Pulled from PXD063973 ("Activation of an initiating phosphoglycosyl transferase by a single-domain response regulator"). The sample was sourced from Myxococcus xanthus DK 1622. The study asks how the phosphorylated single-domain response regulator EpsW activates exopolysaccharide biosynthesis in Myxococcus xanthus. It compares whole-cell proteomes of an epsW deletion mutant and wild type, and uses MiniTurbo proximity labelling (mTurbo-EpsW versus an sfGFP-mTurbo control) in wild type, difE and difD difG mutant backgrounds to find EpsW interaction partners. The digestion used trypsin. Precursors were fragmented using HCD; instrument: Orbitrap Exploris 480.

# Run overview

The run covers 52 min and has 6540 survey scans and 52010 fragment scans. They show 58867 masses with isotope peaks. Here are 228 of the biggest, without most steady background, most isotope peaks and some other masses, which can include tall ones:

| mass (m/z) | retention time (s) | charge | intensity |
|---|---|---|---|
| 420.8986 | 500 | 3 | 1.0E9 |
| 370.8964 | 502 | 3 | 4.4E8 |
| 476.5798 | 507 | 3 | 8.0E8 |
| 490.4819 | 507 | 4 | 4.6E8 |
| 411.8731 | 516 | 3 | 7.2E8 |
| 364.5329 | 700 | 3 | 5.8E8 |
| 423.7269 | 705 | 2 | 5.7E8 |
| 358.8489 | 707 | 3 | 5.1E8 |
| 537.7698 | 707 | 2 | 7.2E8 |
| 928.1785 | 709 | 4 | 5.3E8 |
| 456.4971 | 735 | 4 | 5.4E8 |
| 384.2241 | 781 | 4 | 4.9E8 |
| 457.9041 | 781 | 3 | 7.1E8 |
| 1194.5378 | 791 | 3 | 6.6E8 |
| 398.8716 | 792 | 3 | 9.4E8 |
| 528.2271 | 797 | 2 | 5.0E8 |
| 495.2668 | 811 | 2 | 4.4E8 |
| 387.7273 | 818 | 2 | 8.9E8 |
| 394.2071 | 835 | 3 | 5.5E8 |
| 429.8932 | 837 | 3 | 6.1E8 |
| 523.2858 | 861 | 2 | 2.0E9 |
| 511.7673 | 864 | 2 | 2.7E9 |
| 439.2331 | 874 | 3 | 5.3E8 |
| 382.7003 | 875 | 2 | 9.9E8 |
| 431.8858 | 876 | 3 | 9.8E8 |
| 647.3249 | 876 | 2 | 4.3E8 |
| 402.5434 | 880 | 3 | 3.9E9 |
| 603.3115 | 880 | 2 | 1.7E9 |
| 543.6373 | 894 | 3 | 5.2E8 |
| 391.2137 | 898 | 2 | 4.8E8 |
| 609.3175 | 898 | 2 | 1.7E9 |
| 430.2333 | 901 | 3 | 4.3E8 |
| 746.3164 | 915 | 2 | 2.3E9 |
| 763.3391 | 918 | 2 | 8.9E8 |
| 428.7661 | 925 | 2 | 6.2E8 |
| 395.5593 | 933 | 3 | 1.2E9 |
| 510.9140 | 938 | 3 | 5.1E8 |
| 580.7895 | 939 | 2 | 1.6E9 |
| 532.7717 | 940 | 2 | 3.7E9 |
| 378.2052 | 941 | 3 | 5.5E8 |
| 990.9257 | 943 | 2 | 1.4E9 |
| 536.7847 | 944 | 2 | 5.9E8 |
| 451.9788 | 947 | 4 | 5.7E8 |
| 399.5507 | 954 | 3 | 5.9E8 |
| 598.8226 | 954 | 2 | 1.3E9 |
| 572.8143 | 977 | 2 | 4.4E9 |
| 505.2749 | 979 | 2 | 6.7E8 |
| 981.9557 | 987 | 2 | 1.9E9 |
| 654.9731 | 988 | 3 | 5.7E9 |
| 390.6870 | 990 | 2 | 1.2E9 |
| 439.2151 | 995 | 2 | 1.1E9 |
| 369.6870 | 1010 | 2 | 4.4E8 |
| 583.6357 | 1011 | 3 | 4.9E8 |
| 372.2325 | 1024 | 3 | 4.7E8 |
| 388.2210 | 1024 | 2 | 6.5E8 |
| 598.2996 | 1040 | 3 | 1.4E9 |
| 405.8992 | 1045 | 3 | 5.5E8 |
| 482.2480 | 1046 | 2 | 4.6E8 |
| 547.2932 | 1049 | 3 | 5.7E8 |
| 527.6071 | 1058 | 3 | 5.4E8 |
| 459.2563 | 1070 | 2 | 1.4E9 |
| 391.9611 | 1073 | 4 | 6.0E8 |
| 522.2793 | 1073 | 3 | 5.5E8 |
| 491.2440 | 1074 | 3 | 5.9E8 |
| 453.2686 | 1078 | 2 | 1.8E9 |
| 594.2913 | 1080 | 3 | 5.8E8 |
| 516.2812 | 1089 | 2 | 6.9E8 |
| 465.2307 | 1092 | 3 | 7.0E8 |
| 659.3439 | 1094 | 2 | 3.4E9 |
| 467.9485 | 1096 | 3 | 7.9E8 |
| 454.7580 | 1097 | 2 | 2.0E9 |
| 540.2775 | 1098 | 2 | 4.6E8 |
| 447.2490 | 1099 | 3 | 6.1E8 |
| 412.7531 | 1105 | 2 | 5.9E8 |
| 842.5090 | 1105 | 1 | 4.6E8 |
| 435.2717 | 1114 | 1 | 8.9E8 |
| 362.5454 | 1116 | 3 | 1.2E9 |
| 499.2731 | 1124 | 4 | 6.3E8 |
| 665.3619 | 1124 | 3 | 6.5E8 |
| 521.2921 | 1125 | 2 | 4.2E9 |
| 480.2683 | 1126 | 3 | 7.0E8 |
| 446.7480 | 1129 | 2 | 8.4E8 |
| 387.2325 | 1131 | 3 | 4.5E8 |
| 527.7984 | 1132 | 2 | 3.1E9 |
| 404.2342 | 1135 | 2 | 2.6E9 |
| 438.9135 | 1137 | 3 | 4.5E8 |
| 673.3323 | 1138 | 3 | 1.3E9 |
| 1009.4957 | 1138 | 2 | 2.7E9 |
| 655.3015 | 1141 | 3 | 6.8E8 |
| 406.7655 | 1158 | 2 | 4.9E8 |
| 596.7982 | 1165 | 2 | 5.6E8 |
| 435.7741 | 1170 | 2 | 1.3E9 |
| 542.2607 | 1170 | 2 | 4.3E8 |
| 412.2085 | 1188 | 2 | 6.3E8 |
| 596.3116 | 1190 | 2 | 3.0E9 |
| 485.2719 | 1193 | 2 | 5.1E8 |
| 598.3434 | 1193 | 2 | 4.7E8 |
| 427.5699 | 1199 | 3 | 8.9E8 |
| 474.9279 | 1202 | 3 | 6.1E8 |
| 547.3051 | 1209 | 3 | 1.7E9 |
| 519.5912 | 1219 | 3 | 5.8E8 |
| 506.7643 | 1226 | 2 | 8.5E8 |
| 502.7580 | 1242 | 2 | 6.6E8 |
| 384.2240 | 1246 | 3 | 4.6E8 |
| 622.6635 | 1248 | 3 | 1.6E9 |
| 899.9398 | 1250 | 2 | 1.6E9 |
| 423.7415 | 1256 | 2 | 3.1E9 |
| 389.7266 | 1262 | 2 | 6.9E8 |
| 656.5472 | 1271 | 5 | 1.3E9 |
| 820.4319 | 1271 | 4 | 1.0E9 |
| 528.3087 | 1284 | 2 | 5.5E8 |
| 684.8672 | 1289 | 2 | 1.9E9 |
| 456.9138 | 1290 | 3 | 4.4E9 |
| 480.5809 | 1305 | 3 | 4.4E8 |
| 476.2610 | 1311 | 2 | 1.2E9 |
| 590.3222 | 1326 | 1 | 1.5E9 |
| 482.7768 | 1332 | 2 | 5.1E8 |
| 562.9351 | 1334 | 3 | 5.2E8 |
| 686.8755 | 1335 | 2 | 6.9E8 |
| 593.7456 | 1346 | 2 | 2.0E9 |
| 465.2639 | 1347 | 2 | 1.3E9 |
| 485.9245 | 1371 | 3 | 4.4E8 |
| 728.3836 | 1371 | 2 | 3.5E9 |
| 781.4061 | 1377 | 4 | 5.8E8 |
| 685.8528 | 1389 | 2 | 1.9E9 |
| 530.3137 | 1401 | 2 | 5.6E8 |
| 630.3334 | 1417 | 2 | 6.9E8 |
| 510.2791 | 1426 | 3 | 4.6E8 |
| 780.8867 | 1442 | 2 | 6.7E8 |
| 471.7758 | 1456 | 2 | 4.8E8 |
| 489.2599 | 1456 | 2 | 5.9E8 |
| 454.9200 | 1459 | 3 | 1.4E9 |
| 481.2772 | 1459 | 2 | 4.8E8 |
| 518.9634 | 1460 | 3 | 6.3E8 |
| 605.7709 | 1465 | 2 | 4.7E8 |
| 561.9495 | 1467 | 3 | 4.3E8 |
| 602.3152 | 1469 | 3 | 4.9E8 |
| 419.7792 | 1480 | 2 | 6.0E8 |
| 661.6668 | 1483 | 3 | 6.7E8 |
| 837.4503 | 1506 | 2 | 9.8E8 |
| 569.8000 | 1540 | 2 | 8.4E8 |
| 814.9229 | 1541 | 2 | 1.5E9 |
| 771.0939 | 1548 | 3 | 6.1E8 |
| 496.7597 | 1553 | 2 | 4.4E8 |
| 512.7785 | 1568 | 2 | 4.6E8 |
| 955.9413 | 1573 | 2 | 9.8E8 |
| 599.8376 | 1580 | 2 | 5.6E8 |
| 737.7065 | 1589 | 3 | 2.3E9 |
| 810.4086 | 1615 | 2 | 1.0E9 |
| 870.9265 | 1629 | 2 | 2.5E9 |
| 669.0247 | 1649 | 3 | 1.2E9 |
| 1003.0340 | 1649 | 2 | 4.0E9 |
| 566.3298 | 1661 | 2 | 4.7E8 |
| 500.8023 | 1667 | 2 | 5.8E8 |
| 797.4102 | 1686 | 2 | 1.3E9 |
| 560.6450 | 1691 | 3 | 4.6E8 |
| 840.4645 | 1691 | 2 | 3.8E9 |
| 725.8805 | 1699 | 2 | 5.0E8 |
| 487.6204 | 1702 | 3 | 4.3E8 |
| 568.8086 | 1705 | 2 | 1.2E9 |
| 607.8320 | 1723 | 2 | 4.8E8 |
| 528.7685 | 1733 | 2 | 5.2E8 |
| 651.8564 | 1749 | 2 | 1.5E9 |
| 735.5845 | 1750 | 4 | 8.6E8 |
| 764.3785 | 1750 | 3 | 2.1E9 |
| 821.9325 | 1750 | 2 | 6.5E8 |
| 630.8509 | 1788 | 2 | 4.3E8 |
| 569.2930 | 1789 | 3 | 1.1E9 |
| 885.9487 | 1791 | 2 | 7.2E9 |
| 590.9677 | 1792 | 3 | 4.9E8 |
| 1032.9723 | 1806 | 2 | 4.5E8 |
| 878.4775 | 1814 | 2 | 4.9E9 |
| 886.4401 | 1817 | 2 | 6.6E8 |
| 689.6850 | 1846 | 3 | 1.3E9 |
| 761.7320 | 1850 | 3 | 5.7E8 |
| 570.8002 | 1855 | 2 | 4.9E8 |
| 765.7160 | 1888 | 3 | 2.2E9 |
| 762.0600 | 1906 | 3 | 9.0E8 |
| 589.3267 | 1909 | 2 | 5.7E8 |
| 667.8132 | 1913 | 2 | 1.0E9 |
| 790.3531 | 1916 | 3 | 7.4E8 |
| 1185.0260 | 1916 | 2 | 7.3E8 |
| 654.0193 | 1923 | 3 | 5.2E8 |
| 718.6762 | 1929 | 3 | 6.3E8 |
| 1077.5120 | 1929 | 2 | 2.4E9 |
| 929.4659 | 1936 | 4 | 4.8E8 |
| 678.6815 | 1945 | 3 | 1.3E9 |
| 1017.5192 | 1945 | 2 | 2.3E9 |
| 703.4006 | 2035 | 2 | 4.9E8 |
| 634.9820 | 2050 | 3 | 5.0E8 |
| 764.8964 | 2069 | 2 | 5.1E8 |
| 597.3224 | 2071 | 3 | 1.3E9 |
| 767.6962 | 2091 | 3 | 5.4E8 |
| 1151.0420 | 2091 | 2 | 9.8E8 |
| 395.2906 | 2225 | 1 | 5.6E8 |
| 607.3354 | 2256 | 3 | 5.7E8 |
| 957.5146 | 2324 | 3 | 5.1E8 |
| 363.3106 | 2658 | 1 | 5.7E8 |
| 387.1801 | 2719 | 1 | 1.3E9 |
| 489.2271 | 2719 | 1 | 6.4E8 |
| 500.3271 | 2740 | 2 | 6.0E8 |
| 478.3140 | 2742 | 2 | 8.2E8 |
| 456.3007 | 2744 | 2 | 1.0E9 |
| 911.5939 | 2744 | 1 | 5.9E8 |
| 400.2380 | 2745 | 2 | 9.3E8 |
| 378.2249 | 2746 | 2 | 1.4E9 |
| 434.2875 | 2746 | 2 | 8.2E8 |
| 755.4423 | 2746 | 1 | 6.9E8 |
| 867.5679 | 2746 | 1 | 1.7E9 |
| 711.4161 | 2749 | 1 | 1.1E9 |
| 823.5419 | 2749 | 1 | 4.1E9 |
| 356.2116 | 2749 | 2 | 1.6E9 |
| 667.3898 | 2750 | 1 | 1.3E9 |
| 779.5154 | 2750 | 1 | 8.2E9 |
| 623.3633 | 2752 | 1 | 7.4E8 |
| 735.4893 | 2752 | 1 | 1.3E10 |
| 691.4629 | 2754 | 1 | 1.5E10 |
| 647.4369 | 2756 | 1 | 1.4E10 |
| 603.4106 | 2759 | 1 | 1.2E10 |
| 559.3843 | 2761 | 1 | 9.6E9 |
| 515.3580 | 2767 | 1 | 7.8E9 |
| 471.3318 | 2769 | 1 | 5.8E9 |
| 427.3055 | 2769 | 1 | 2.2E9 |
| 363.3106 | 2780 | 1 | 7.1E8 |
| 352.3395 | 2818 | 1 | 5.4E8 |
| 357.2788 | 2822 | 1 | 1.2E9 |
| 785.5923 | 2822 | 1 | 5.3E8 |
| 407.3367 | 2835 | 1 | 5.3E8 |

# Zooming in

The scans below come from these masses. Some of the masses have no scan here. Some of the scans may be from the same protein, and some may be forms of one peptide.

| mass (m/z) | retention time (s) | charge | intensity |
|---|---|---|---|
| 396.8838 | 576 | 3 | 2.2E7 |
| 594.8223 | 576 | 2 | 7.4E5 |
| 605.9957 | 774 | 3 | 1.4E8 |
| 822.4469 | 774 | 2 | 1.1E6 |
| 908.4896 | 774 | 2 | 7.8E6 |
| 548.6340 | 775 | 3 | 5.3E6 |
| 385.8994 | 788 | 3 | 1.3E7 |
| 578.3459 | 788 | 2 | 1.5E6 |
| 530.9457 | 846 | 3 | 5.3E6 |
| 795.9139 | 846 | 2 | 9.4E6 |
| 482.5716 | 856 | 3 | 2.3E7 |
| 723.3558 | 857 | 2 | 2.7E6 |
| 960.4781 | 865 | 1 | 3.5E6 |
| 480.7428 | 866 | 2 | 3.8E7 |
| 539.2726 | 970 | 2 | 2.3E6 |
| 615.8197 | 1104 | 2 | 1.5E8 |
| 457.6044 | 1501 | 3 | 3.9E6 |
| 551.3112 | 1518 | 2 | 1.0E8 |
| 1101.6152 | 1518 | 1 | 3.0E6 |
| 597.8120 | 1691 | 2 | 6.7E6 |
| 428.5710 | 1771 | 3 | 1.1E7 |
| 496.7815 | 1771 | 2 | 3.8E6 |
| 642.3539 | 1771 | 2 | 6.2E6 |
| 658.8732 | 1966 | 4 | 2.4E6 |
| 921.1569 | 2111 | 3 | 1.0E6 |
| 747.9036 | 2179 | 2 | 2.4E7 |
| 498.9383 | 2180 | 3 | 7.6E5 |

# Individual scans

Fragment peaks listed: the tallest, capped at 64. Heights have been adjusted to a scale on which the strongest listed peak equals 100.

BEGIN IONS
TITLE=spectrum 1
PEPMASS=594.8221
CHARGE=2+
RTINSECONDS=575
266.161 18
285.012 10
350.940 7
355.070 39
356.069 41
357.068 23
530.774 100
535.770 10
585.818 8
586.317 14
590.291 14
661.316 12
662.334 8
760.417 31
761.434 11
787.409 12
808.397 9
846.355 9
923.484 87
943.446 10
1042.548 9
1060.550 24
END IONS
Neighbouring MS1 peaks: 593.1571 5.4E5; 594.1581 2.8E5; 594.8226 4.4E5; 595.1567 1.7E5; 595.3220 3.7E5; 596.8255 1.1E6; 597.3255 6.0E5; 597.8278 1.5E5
Ranked matches: {"KHYSLGQEVK": "secure, 99%"}
Marked peaks:
* 530.774 = y9^2+
* 923.484 = y8
* 760.417 = y7
* 1060.550 = y9
* 266.161 = b2
* 586.317 = p-NH3^2+
* 943.446 = b8
* 1042.548 = b9
* 585.818 = p-H2O^2+

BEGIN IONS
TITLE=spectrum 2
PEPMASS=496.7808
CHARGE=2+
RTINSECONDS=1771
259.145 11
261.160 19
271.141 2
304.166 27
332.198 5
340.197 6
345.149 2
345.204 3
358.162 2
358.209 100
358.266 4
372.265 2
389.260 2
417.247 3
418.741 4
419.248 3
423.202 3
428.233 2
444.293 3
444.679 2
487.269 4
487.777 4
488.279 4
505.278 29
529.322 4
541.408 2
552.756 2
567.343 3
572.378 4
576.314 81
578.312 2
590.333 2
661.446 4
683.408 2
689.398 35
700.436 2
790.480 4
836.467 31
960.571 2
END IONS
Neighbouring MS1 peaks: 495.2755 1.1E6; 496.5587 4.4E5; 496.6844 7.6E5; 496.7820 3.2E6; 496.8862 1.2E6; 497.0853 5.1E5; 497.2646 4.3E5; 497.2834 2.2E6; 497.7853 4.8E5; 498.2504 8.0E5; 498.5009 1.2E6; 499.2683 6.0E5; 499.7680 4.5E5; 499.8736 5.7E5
Ranked matches: {"GVFLAFPGGK": "secure, 99%"}
Marked peaks:
* 358.209 = y4
* 576.314 = y6
* 689.398 = y7
* 836.467 = y8
* 505.278 = y5
* 304.166 = b3
* 261.160 = y3
* 340.197 = y4-H2O
* 332.198 = int. FLA
* 488.279 = p-H2O^2+ isotope
* 418.741 = y8^2+
* 487.777 = p-H2O^2+
* 345.204 = y7^2+
* 417.247 = b4

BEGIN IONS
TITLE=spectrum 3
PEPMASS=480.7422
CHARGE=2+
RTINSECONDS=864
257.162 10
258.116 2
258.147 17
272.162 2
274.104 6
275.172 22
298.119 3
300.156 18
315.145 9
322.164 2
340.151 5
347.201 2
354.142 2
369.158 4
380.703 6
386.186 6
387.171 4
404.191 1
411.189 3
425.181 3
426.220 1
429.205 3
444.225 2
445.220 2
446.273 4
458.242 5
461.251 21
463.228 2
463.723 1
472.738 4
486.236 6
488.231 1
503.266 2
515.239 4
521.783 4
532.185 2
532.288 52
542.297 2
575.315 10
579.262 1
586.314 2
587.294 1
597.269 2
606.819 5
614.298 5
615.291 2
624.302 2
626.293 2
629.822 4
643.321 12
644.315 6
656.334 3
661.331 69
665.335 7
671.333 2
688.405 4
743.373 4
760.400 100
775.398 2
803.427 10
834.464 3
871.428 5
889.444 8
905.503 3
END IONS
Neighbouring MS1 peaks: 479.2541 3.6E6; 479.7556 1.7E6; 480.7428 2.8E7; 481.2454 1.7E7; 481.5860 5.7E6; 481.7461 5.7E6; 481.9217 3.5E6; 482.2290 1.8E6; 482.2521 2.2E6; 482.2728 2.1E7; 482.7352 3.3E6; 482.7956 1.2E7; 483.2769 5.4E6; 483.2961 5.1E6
Ranked matches: {"AEVEAWQK": "secure, 99%"}
Marked peaks:
* 760.400 = y6
* 661.331 = y5
* 532.288 = y4
* 275.172 = y2
* 461.251 = y3
* 300.156 = b3
* 258.147 = y2-NH3
* 643.321 = y5-H2O
* 257.162 = y2-H2O
* 315.145 = int. WQ
* 889.444 = y7
* 486.236 = int. VEAW
* 380.703 = y6^2+
* 871.428 = y7-H2O
* 743.373 = y6-NH3
* 411.189 = b4-H2O
* 322.164 = y5-H2O^2+
* 272.162 = a3
* 444.225 = y3-NH3

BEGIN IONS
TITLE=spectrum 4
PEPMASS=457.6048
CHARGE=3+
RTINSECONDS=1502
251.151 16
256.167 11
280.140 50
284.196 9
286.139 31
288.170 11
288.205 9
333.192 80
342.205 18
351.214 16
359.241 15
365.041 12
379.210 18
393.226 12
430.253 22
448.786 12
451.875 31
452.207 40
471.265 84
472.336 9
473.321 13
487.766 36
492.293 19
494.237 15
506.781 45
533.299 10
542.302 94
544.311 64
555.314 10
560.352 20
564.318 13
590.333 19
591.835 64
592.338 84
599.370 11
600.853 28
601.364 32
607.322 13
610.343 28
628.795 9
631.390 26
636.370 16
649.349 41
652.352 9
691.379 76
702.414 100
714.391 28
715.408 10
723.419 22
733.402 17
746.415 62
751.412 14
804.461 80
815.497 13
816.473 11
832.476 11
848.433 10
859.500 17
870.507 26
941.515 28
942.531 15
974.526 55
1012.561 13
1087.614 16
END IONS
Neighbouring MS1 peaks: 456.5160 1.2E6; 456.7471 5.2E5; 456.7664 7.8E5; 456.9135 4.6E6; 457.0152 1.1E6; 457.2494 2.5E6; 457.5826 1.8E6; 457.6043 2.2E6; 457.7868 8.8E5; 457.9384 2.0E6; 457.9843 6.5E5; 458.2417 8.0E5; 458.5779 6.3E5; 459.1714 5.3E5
Ranked matches: {"VAILDIDASGKIR": "secure, 99%"}
Marked peaks:
* 542.302 = b11^2+
* 592.338 = y11-NH3^2+
* 544.311 = y10^2+
* 746.415 = y7
* 974.526 = y9
* 487.766 = y9^2+
* 600.853 = y11^2+
* 631.390 = y6
* 430.253 = y8^2+
* 560.352 = y5
* 590.333 = b12-NH3^2+
* 342.205 = int. ILD
* 859.500 = y8
* 636.370 = y12^2+
* 1087.614 = y10
* 473.321 = y4
* 533.299 = b11-H2O^2+
* 288.205 = y2
* 284.196 = b3
Probable second peptide in the scan: ADVAAHITGTVWK/3 at m/z 456.91, with b3 286.139, y2 333.192, y6 691.379, y7 804.461, y8 941.515, y9 1012.561

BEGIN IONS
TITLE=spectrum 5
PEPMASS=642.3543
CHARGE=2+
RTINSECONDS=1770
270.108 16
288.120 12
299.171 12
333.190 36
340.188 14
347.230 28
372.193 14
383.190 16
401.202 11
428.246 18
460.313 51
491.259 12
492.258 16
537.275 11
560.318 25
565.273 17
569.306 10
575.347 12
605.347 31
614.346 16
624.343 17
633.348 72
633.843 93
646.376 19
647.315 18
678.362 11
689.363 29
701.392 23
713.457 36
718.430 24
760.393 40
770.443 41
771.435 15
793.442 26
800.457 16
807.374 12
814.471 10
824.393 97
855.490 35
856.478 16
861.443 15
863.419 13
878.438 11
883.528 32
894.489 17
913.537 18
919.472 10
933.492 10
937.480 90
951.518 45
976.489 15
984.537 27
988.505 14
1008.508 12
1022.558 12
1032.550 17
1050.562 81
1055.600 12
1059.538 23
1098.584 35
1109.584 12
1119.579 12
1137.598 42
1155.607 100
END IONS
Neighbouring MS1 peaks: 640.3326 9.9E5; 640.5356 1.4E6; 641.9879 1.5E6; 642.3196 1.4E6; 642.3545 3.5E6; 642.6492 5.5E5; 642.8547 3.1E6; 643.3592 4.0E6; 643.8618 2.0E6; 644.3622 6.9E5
Ranked matches: {"KGFGTFADLLSK": "secure, 99%"}
Marked peaks:
* 1155.607 = y11
* 824.393 = b8
* 633.843 = p-NH3^2+
* 937.480 = b9
* 1050.562 = b10
* 633.348 = p-H2O^2+
* 460.313 = y4
* 951.518 = y9
* 1137.598 = b11
* 333.190 = b3
* 1098.584 = y10
* 347.230 = y3
* 793.442 = y7
* 646.376 = y6
* 1032.550 = b10-H2O
* 894.489 = y8
* 807.374 = b8-NH3
* 575.347 = y5
* 1119.579 = b11-H2O
* 491.259 = b5
* 569.306 = b11^2+
* 919.472 = b9-H2O
* 933.492 = y9-H2O
Probable second peptide in the scan: LPEIYTSMGATAENIASR/3 at m/z 641.98, with b3 340.188, y5 560.318, y6 689.363, y7 760.393, y8 861.443

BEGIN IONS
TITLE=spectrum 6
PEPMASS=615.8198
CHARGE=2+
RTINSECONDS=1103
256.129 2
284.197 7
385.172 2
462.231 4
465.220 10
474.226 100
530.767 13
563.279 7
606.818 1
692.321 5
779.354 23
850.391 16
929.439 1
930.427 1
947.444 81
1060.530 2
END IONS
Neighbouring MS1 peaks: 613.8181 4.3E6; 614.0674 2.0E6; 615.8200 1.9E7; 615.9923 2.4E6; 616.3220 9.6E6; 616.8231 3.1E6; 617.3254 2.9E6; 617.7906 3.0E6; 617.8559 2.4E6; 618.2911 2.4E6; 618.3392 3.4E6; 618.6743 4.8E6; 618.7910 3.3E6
Ranked matches: {"GLLPASETGTER": "secure, 99%"}
Marked peaks:
* 474.226 = y9^2+
* 947.444 = y9
* 779.354 = y7
* 850.391 = y8
* 530.767 = y10^2+
* 465.220 = y9-H2O^2+
* 563.279 = y5
* 284.197 = b3
* 692.321 = y6
* 462.231 = y4
* 256.129 = int. PAS
* 1060.530 = y10
* 385.172 = int. PASE
* 929.439 = y9-H2O
* 606.818 = p-H2O^2+

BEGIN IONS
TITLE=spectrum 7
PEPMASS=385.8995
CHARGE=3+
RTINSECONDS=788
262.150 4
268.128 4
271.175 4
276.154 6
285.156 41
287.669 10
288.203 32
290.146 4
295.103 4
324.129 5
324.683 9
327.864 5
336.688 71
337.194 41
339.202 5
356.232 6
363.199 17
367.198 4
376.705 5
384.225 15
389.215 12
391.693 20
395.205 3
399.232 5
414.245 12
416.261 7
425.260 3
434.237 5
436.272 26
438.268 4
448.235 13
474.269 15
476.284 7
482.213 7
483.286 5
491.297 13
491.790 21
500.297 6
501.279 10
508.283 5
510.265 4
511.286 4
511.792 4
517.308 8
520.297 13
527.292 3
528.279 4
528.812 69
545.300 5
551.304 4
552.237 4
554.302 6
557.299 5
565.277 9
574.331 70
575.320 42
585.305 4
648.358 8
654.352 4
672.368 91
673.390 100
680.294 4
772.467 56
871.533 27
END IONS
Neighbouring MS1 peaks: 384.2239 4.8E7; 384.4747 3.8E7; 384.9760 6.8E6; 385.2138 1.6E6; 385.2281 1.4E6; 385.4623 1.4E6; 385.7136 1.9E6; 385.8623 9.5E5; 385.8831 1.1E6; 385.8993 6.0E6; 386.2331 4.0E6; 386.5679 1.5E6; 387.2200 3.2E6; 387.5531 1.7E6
Ranked matches: {"VGQVVVGKVDR": "secure, 99%"}
Marked peaks:
* 574.331 = y5
* 528.812 = y10^2+
* 772.467 = y7
* 285.156 = b3
* 871.533 = y8
* 436.272 = y8^2+
* 491.790 = y9-NH3^2+
* 384.225 = b4
* 520.297 = y10-NH3^2+
* 389.215 = y3
* 287.669 = y5^2+
* 517.308 = y4
* 356.232 = a4
* 500.297 = y9^2+
* 557.299 = y5-NH3
* 290.146 = y2
* 367.198 = b4-NH3
* 268.128 = b3-NH3
* 425.260 = b9-NH3^2+
Probable second peptide in the scan: GHEIDQLTSR/3 at m/z 385.86, with y2 262.150, b3 324.129, y3 363.199, y4 476.284, b5 552.237

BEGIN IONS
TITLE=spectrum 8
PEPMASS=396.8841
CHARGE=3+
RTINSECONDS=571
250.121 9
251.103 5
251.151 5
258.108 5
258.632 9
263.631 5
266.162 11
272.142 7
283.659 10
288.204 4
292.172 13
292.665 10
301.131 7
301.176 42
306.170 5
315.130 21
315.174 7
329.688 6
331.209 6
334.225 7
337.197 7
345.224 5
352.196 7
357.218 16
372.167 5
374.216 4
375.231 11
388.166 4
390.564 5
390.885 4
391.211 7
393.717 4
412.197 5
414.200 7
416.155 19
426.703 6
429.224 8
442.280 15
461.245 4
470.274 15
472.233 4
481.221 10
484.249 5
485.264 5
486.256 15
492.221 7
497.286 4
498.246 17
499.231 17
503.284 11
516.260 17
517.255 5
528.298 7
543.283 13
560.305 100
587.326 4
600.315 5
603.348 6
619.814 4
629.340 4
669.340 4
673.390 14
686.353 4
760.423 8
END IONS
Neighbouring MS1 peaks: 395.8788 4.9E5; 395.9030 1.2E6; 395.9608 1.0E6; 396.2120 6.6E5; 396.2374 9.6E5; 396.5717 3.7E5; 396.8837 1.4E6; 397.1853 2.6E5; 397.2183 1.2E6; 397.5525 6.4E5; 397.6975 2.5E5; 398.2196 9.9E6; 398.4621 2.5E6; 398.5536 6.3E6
Ranked matches: {"KHYSLGQEVK": "secure, 99%"}
Marked peaks:
* 560.305 = y5
* 315.130 = int. GQE
* 516.260 = b4
* 499.231 = b4-NH3
* 498.246 = b4-H2O
* 357.218 = y3-H2O
* 486.256 = y4-NH3
* 673.390 = y6
* 543.283 = y5-NH3
* 266.162 = b2
* 503.284 = y4
* 375.231 = y3
* 258.632 = b4^2+
* 250.121 = b4-NH3^2+
* 760.423 = y7
* 429.224 = b3
* 414.200 = int. GQEV
* 272.142 = y5-NH3^2+
* 301.131 = int. HY
* 391.211 = p-NH3^3+
* 315.174 = b5^2+
* 337.197 = y6^2+
* 412.197 = b3-NH3
* 306.170 = b5-H2O^2+
* 251.103 = int. YS
* 485.264 = y4-H2O
* 258.108 = int. QE
* 629.340 = b5
* 686.353 = b6
* 472.233 = b8^2+
* 669.340 = b6-NH3
* 390.885 = p-H2O^3+

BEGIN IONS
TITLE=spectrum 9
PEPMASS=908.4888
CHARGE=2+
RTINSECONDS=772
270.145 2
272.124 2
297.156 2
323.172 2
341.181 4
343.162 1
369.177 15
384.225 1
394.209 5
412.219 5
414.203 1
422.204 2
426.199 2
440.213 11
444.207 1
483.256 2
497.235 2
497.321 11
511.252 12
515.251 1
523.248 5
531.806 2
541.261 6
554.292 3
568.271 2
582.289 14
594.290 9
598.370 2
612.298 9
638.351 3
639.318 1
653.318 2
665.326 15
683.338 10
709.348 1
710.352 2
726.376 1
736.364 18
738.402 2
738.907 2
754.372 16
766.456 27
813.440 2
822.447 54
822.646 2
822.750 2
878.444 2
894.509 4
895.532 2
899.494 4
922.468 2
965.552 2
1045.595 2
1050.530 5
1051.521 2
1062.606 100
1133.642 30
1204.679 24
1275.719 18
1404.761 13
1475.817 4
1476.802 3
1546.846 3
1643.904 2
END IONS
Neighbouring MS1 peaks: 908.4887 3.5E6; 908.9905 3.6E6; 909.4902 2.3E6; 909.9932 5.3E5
Ranked matches: {"TAPAAEAAAPAQPATPRPK": "secure, 99%"}
Marked peaks:
* 1062.606 = y10
* 822.447 = y17^2+
* 1133.642 = y11
* 766.456 = y7
* 1204.679 = y12
* 1275.719 = y13
* 736.364 = b9-H2O
* 754.372 = b9
* 665.326 = b8-H2O
* 369.177 = int. PAAE
* 1404.761 = y14
* 511.252 = int. PAAEAA
* 497.321 = y4
* 440.213 = int. PAAEA
* 683.338 = b8
* 612.298 = b7
* 594.290 = b7-H2O
* 541.261 = b6
* 523.248 = b6-H2O
* 412.219 = b5
* 1050.530 = b12
* 394.209 = b5-H2O
* 341.181 = b4
* 894.509 = y8
* 899.494 = p-H2O^2+
* 1546.846 = y16
* 598.370 = y5
* 738.907 = y15^2+ isotope
* 965.552 = y9
* 1643.904 = y17
* 813.440 = y17-H2O^2+
* 738.402 = y15^2+
* 270.145 = b3
* 272.124 = int. AAE
* 323.172 = b4-H2O
* 297.156 = int. PAQ
* 531.806 = y10^2+
* 922.468 = b11
* 343.162 = int. AAEA
* 726.376 = a9
* 384.225 = a5

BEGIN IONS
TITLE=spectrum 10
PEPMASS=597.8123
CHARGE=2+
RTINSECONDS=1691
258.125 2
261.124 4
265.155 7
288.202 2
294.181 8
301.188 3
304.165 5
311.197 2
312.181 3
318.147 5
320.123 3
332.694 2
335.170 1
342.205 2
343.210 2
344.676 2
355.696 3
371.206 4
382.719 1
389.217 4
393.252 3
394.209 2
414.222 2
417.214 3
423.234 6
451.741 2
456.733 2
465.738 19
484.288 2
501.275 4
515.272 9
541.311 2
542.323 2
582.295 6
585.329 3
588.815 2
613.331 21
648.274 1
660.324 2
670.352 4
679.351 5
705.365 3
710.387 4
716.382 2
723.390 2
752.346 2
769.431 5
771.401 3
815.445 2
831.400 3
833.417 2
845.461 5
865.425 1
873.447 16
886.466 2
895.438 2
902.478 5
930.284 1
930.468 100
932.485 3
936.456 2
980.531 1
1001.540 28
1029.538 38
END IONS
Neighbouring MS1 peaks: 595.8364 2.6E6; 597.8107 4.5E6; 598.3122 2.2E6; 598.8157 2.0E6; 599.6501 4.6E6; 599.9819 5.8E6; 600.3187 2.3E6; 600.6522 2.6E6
Ranked matches: {"VDRIEPYGVF": "secure, 99%"}
Marked peaks:
* 930.468 = b8
* 1029.538 = b9
* 1001.540 = a9
* 613.331 = b5
* 465.738 = b8^2+
* 873.447 = b7
* 515.272 = b9^2+
* 265.155 = y2
* 582.295 = y5
* 304.165 = y3-H2O
* 902.478 = a8
* 318.147 = int. PYG
* 261.124 = int. PY
* 371.206 = b3
* 710.387 = b6
* 417.214 = int. PYGV
* 355.696 = b6^2+
* 343.210 = a3
* 484.288 = b4
* 456.733 = b8-H2O^2+

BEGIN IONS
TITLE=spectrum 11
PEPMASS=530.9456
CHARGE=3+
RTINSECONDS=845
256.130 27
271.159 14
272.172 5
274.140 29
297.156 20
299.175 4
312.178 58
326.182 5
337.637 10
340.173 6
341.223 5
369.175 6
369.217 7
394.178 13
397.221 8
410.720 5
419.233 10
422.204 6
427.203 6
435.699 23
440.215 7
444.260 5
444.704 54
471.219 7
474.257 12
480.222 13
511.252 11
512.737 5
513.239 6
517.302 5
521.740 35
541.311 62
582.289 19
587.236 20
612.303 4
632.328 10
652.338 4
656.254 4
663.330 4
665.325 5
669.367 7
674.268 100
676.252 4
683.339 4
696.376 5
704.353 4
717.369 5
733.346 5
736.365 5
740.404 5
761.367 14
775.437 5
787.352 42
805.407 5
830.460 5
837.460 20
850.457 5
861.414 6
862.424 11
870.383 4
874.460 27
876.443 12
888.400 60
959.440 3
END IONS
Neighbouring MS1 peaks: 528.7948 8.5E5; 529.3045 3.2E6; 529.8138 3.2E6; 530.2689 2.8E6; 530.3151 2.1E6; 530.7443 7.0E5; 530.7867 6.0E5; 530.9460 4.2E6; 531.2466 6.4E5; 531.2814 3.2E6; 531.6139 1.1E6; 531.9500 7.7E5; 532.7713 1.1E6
Relative to scan 9, the neutral mass is about 225.15 Da lighter. The peaks in common include that scan's b7 and b8. Shifted by that mass: scan 9's y4 to 272.172 (y2 here), y7 to 541.311 (y5 here), y8 to 669.367 (y6 here), y9 to 740.404 (y7 here), y10 to 837.460 (y8 here).
Ranked matches: {"TAPAAEAAAPAQPATPR": "secure, 99%"}
Marked peaks:
* 541.311 = y5
* 837.460 = y8
* 271.159 = y5^2+
* 419.233 = y8^2+
* 669.367 = y6
* 665.325 = b8-H2O
* 326.182 = y6-H2O^2+
* 740.404 = y7
* 410.720 = y8-NH3^2+
* 736.365 = b9-H2O
* 272.172 = y2
* 444.260 = y4
* 652.338 = y6-NH3
* 612.303 = b7
* 683.339 = b8

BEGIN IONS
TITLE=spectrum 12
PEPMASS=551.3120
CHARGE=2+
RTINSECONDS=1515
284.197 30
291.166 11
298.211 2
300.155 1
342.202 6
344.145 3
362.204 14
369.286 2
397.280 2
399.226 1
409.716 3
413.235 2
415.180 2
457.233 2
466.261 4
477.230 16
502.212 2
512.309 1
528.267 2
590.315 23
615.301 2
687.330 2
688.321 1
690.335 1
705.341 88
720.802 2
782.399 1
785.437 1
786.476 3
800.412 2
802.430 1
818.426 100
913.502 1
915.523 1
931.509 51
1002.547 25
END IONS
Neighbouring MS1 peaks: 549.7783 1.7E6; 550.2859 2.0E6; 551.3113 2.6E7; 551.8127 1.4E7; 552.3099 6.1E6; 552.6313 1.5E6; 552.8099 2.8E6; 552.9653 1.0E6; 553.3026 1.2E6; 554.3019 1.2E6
Compared with scan 4, the neutral mass is about 269.18 Da lighter. Shared peaks include that scan's b3. Shifted by that mass: scan 4's y5 to 291.166 (y3 here), y6 to 362.204 (y4 here), y7 to 477.230 (y5 here), y8 to 590.315 (y6 here), y9 to 705.341 (y7 here).
Ranked matches: {"VAILDIDASGK": "secure, 99%"}
Marked peaks:
* 818.426 = y8
* 705.341 = y7
* 931.509 = y9
* 284.197 = b3
* 1002.547 = y10
* 590.315 = y6
* 477.230 = y5
* 362.204 = y4
* 291.166 = y3
* 342.202 = int. ILD
* 466.261 = y9^2+
* 409.716 = y8^2+
* 344.145 = int. DID
* 415.180 = int. DIDA
* 369.286 = a4
* 800.412 = y8-H2O
* 298.211 = int. AIL
* 687.330 = y7-H2O
* 397.280 = b4
* 457.233 = int. LDID
* 300.155 = int. IDA
* 512.309 = b5
* 688.321 = y7-NH3
* 913.502 = y9-H2O

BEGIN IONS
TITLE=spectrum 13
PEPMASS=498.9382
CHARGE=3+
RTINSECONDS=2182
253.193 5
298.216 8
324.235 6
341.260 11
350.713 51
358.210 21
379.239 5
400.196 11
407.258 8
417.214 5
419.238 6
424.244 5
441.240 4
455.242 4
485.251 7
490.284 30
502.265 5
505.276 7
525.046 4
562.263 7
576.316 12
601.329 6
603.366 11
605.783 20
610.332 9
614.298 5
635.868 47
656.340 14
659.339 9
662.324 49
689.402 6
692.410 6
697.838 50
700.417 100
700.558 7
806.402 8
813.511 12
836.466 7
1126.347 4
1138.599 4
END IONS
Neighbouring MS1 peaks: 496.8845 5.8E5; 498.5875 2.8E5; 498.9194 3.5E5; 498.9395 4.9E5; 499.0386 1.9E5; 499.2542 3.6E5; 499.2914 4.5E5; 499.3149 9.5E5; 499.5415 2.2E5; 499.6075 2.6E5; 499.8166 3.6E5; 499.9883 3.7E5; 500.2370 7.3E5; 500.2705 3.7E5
Relative to scan 2, the neutral mass is about 502.25 Da heavier. The peaks in common include scan 2's y4, y5, y6, y7 and y8. Shifted by that mass: scan 2's b3 to 806.402 (b7 here).
Ranked matches: {"IEPYGVFLAFPGGK": "probable, 90%"}
Marked peaks:
* 358.210 = y4
* 576.316 = y6
* 659.339 = b6
* 806.402 = b7
* 505.276 = y5
* 836.466 = y8
* 689.402 = y7
* 1138.599 = y11-NH3

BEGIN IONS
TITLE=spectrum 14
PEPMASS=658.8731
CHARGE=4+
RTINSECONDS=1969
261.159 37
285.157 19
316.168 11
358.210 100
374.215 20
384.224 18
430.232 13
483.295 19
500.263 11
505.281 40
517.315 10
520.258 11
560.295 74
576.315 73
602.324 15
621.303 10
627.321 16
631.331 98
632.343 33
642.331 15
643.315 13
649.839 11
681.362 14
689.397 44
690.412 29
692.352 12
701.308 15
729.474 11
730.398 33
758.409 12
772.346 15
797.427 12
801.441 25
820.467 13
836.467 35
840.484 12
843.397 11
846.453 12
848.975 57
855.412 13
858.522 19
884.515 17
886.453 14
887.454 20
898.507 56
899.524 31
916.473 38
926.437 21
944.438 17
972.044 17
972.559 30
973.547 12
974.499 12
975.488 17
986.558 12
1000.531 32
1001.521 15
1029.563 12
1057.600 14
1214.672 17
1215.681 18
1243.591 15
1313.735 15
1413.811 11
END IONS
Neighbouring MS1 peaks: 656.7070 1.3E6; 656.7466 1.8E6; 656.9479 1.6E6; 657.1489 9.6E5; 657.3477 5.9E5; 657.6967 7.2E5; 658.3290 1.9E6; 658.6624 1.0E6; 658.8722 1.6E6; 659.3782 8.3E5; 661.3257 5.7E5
Ranked matches: {"VGQVVVGKVDRIEPYGVFLAFPGGK at M+1": "secure, 99%"}
Marked peaks:
* 358.210 = y4
* 576.315 = y6
* 848.975 = b16^2+
* 898.507 = b17^2+
* 689.397 = y7
* 505.281 = y5
* 261.159 = y3
* 836.467 = y8
* 690.412 = b13^2+
* 285.157 = b3
* 483.295 = b5
* 384.224 = b4
* 1214.672 = b23^2+
* 972.044 = b18^2+
* 820.467 = b15^2+
* 316.168 = int. AFP

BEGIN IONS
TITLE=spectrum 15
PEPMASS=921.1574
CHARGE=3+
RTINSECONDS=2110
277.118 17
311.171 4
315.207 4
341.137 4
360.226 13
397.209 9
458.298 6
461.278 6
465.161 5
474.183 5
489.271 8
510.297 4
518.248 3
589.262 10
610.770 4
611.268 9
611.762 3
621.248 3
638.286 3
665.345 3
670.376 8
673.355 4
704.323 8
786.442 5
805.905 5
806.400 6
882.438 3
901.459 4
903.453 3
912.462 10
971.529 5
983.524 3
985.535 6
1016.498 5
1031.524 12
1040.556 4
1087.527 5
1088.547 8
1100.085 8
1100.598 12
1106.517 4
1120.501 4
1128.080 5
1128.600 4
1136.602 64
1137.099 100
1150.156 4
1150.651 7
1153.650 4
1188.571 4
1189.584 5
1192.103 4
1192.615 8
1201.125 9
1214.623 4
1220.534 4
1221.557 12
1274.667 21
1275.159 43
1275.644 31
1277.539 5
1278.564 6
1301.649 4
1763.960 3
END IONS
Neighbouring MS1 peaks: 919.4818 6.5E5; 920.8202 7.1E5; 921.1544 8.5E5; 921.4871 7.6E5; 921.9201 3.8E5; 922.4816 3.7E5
Ranked matches: {"LVFEPIPRPTPPDLTADDLYLYSK at M+1": "secure, 99%"}
Marked peaks:
* 1137.099 = y20^2+ isotope
* 1136.602 = y20^2+
* 1275.159 = y22^2+ isotope
* 1274.667 = y22^2+
* 360.226 = b3
* 1031.524 = y18^2+
* 1201.125 = y21^2+
* 397.209 = y3
* 489.271 = b4
* 1192.615 = y21-NH3^2+
* 1150.651 = b10
* 806.400 = y14^2+ isotope
* 461.278 = a4
* 1087.527 = y9
* 786.442 = y6
* 1016.498 = y8
* 805.905 = y14^2+
* 1128.080 = y20-NH3^2+
* 1189.584 = y10 isotope
* 1301.649 = y11
* 1192.103 = y21-H2O^2+
* 510.297 = y4
* 901.459 = y7
* 1188.571 = y10
* 673.355 = y5

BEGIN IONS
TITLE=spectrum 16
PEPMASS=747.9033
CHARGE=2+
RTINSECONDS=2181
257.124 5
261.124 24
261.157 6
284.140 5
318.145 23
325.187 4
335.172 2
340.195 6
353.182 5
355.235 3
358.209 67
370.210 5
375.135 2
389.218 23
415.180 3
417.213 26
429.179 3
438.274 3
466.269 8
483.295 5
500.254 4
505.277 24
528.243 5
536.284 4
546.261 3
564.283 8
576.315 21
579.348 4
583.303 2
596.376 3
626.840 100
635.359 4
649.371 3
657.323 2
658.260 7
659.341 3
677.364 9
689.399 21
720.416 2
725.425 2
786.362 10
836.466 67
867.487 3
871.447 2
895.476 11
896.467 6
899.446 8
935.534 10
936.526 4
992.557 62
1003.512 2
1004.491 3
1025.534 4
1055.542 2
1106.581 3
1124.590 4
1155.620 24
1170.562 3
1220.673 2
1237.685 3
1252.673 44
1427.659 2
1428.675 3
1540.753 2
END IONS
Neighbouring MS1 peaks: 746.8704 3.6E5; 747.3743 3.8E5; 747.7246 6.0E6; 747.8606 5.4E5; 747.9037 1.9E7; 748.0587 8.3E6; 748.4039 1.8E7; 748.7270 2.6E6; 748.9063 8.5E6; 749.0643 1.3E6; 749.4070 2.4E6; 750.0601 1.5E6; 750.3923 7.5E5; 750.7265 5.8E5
Same neutral mass as scan 13, in a different charge state and at about the same time. Shared peaks include scan 13's b6, y4, y5, y6, y7 and y8.
Ranked matches: {"IEPYGVFLAFPGGK": "secure, 99%"}
Marked peaks:
* 626.840 = y12^2+
* 836.466 = y8
* 358.209 = y4
* 992.557 = y10
* 1252.673 = y12
* 417.213 = int. PYGV
* 261.124 = int. PY
* 505.277 = y5
* 1155.620 = y11
* 318.145 = int. PYG
* 689.399 = y7
* 576.315 = y6
* 935.534 = y9
* 677.364 = int. PYGVFL
* 564.283 = int. PYGVF
* 261.157 = y3
* 659.341 = b6

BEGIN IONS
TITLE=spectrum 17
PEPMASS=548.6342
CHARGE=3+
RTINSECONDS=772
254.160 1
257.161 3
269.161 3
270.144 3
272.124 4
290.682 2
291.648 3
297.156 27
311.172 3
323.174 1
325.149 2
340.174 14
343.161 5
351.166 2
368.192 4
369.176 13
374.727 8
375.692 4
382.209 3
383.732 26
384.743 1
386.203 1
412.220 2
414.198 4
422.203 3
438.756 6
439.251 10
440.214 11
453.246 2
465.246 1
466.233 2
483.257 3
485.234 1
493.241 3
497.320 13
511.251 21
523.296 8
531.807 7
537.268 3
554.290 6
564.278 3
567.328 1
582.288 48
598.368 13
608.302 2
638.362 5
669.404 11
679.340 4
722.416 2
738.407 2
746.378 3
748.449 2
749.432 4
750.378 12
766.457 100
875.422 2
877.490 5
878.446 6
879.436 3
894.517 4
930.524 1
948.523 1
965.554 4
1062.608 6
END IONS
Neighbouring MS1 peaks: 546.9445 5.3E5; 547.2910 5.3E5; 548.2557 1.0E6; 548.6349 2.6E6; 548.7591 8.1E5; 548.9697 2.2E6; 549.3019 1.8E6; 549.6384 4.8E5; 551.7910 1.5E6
Against scan 9, the neutral mass is about 172.08 Da lighter. The two peak together, so the shorter may have broken off the longer in the ion source. The peaks in common include scan 9's y4, y5, y7, y8, y9, y10, y10^2+ and y15^2+. Moved by the same mass: scan 9's b6 to 369.176 (b4 here), b7 to 440.214 (b5 here), b8 to 511.251 (b6 here), b9 to 582.288 (b7 here), b11 to 750.378 (b9 here).
Ranked matches: {"PAAEAAAPAQPATPRPK": "secure, 99%"}
Marked peaks:
* 766.457 = y7
* 582.288 = b7
* 297.156 = int. PAQ
* 383.732 = y7^2+
* 511.251 = b6
* 497.320 = y4
* 598.368 = y5
* 369.176 = b4
* 750.378 = b9
* 669.404 = y6
* 440.214 = b5
* 439.251 = y8-NH3^2+
* 374.727 = y7-H2O^2+
* 523.296 = y10-NH3^2+
* 531.807 = y10^2+
* 438.756 = y8-H2O^2+
* 554.290 = a7
* 1062.608 = y10
* 877.490 = y8-NH3
* 638.362 = y13^2+
* 343.161 = int. AAEA
* 894.517 = y8
* 272.124 = int. AAE
* 749.432 = y7-NH3
* 679.340 = b8
* 368.192 = int. APAQ
* 965.554 = y9
* 270.144 = int. PAT
* 422.203 = b5-H2O
* 493.241 = b6-H2O
* 483.257 = a6
* 311.172 = int. AAAP
* 564.278 = b7-H2O
* 748.449 = y7-H2O
* 290.682 = y5-H2O^2+
* 351.166 = b4-H2O
* 412.220 = a5
* 738.407 = y15^2+
* 567.328 = y11^2+
* 948.523 = y9-NH3
* 465.246 = int. PAQPA
* 254.160 = int. PR

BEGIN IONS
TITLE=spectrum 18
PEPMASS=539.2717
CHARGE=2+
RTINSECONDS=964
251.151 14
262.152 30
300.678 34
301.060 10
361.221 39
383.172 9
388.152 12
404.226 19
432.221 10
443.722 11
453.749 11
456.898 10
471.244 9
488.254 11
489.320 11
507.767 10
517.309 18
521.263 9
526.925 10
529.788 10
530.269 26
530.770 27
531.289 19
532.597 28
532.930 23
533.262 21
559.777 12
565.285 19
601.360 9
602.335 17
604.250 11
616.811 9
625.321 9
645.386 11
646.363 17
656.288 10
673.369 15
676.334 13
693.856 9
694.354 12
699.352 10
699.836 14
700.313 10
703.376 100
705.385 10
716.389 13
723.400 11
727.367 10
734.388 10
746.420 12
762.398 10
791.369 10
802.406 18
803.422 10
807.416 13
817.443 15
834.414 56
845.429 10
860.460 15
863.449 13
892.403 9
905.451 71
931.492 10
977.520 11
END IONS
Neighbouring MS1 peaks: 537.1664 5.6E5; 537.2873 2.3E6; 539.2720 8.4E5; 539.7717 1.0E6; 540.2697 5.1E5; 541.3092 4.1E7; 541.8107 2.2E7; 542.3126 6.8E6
Ranked matches: {"TAAMGELAASR": "secure, 99%"}
Marked peaks:
* 703.376 = y7
* 905.451 = y9
* 834.414 = y8
* 262.152 = y2
* 530.770 = p-H2O^2+ isotope
* 530.269 = p-H2O^2+
* 404.226 = y4
* 517.309 = y5
* 646.363 = y6

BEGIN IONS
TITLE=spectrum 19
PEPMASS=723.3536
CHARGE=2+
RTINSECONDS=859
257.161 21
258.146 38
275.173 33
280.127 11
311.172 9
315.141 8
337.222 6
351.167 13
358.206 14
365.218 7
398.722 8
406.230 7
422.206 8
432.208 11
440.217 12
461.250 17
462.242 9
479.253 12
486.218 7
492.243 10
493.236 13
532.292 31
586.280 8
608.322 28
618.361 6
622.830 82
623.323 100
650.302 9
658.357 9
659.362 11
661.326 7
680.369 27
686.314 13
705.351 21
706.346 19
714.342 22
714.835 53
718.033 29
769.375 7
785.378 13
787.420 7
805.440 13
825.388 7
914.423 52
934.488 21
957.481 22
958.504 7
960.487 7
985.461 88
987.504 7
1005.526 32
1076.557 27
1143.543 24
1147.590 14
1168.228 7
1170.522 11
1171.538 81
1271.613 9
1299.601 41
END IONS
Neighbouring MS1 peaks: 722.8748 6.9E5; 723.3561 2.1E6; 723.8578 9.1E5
Compared with scan 3, the neutral mass is about 485.22 Da heavier. Shared peaks include that scan's y2, y3, y4 and y5. Shifted by that mass, divided by the ion's charge: scan 3's b3 to 785.378 (b7 here), y6^2+ to 623.323 (y10^2+ here).
Ranked matches: {"AEERAEVEAWQK": "secure, 99%"}
Marked peaks:
* 623.323 = y10^2+
* 985.461 = b9
* 1171.538 = b10
* 714.835 = p-NH3^2+
* 914.423 = b8
* 1299.601 = b11
* 258.146 = y2-NH3
* 275.173 = y2
* 532.292 = y4
* 1143.543 = a10
* 714.342 = p-H2O^2+
* 257.161 = y2-H2O
* 461.250 = y3
* 785.378 = b7
* 493.236 = b9^2+
* 686.314 = b6
* 1271.613 = a11
* 650.302 = b11^2+
* 586.280 = b10^2+
* 661.326 = y5
* 960.487 = y8
Probable second peptide in the scan: EAPAAAEQTVASTAK/2 at m/z 722.87, with y4 406.230, b5 440.217, y8 805.440, y9 934.488, y10 1005.526, y11 1076.557

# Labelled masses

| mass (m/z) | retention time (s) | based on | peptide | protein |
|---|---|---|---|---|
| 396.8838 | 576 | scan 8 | KHYSLGQEVK | Ribosomal protein S1 family protein (Q1D6H1) |
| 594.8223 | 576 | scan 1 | KHYSLGQEVK | Ribosomal protein S1 family protein (Q1D6H1) |
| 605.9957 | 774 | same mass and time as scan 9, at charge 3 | TAPAAEAAAPAQPATPRPK | Ribosomal protein S1 family protein (Q1D6H1) |
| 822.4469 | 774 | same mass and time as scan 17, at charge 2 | PAAEAAAPAQPATPRPK | Ribosomal protein S1 family protein (Q1D6H1) |
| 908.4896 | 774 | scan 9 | TAPAAEAAAPAQPATPRPK | Ribosomal protein S1 family protein (Q1D6H1) |
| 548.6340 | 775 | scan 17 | PAAEAAAPAQPATPRPK | Ribosomal protein S1 family protein (Q1D6H1) |
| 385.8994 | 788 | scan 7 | VGQVVVGKVDR | Ribosomal protein S1 family protein (Q1D6H1) |
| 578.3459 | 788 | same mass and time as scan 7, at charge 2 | VGQVVVGKVDR | Ribosomal protein S1 family protein (Q1D6H1) |
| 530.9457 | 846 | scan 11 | TAPAAEAAAPAQPATPR | Ribosomal protein S1 family protein (Q1D6H1) |
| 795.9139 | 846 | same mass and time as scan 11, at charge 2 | TAPAAEAAAPAQPATPR | Ribosomal protein S1 family protein (Q1D6H1) |
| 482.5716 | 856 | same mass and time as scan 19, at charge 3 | AEERAEVEAWQK | Ribosomal protein S1 family protein (Q1D6H1) |
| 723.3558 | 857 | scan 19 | AEERAEVEAWQK | Ribosomal protein S1 family protein (Q1D6H1) |
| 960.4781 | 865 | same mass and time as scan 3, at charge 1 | AEVEAWQK | Ribosomal protein S1 family protein (Q1D6H1) |
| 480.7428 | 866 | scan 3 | AEVEAWQK | Ribosomal protein S1 family protein (Q1D6H1) |
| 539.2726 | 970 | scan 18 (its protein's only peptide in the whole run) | TAAMGELAASR | PatA-like N-terminal domain-containing protein (Q1D5P8) (rests on one peptide) |
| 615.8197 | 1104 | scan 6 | GLLPASETGTER | Ribosomal protein S1 family protein (Q1D6H1) |
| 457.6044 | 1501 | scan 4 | VAILDIDASGKIR | Ribosomal protein S1 family protein (Q1D6H1) |
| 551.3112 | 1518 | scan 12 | VAILDIDASGK | Ribosomal protein S1 family protein (Q1D6H1) |
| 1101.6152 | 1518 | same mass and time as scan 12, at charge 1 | VAILDIDASGK | Ribosomal protein S1 family protein (Q1D6H1) |
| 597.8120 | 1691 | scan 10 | VDRIEPYGVF | Ribosomal protein S1 family protein (Q1D6H1) |
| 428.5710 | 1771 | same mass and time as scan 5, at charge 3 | KGFGTFADLLSK | Ribosomal protein S1 family protein (Q1D6H1) |
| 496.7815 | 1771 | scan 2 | GVFLAFPGGK | Ribosomal protein S1 family protein (Q1D6H1) |
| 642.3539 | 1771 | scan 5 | KGFGTFADLLSK | Ribosomal protein S1 family protein (Q1D6H1) |
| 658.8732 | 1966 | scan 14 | VGQVVVGKVDRIEPYGVFLAFPGGK at M+1 | Ribosomal protein S1 family protein (Q1D6H1) |
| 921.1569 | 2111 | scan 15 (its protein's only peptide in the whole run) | LVFEPIPRPTPPDLTADDLYLYSK at M+1 | PatA-like N-terminal domain-containing protein (Q1D5P8) (rests on one peptide) |
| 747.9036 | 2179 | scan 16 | IEPYGVFLAFPGGK | Ribosomal protein S1 family protein (Q1D6H1) |
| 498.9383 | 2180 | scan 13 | IEPYGVFLAFPGGK | Ribosomal protein S1 family protein (Q1D6H1) |

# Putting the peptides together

- Scans 1, 2, 3, 4, 5, 6, 7, 8, 9, 10, 11, 12, 13, 14, 16, 17 and 19: 15 peptides of Ribosomal protein S1 family protein (MXAN_3559, Q1D6H1). These scans cover residues 421-476, 482-504, 513-524 and 534-545 of its 548 residues.
- Scans 15 and 18: 2 peptides of PatA-like N-terminal domain-containing protein (MXAN_3843, Q1D5P8). These scans cover residues 306-329 and 342-352 of its 390 residues.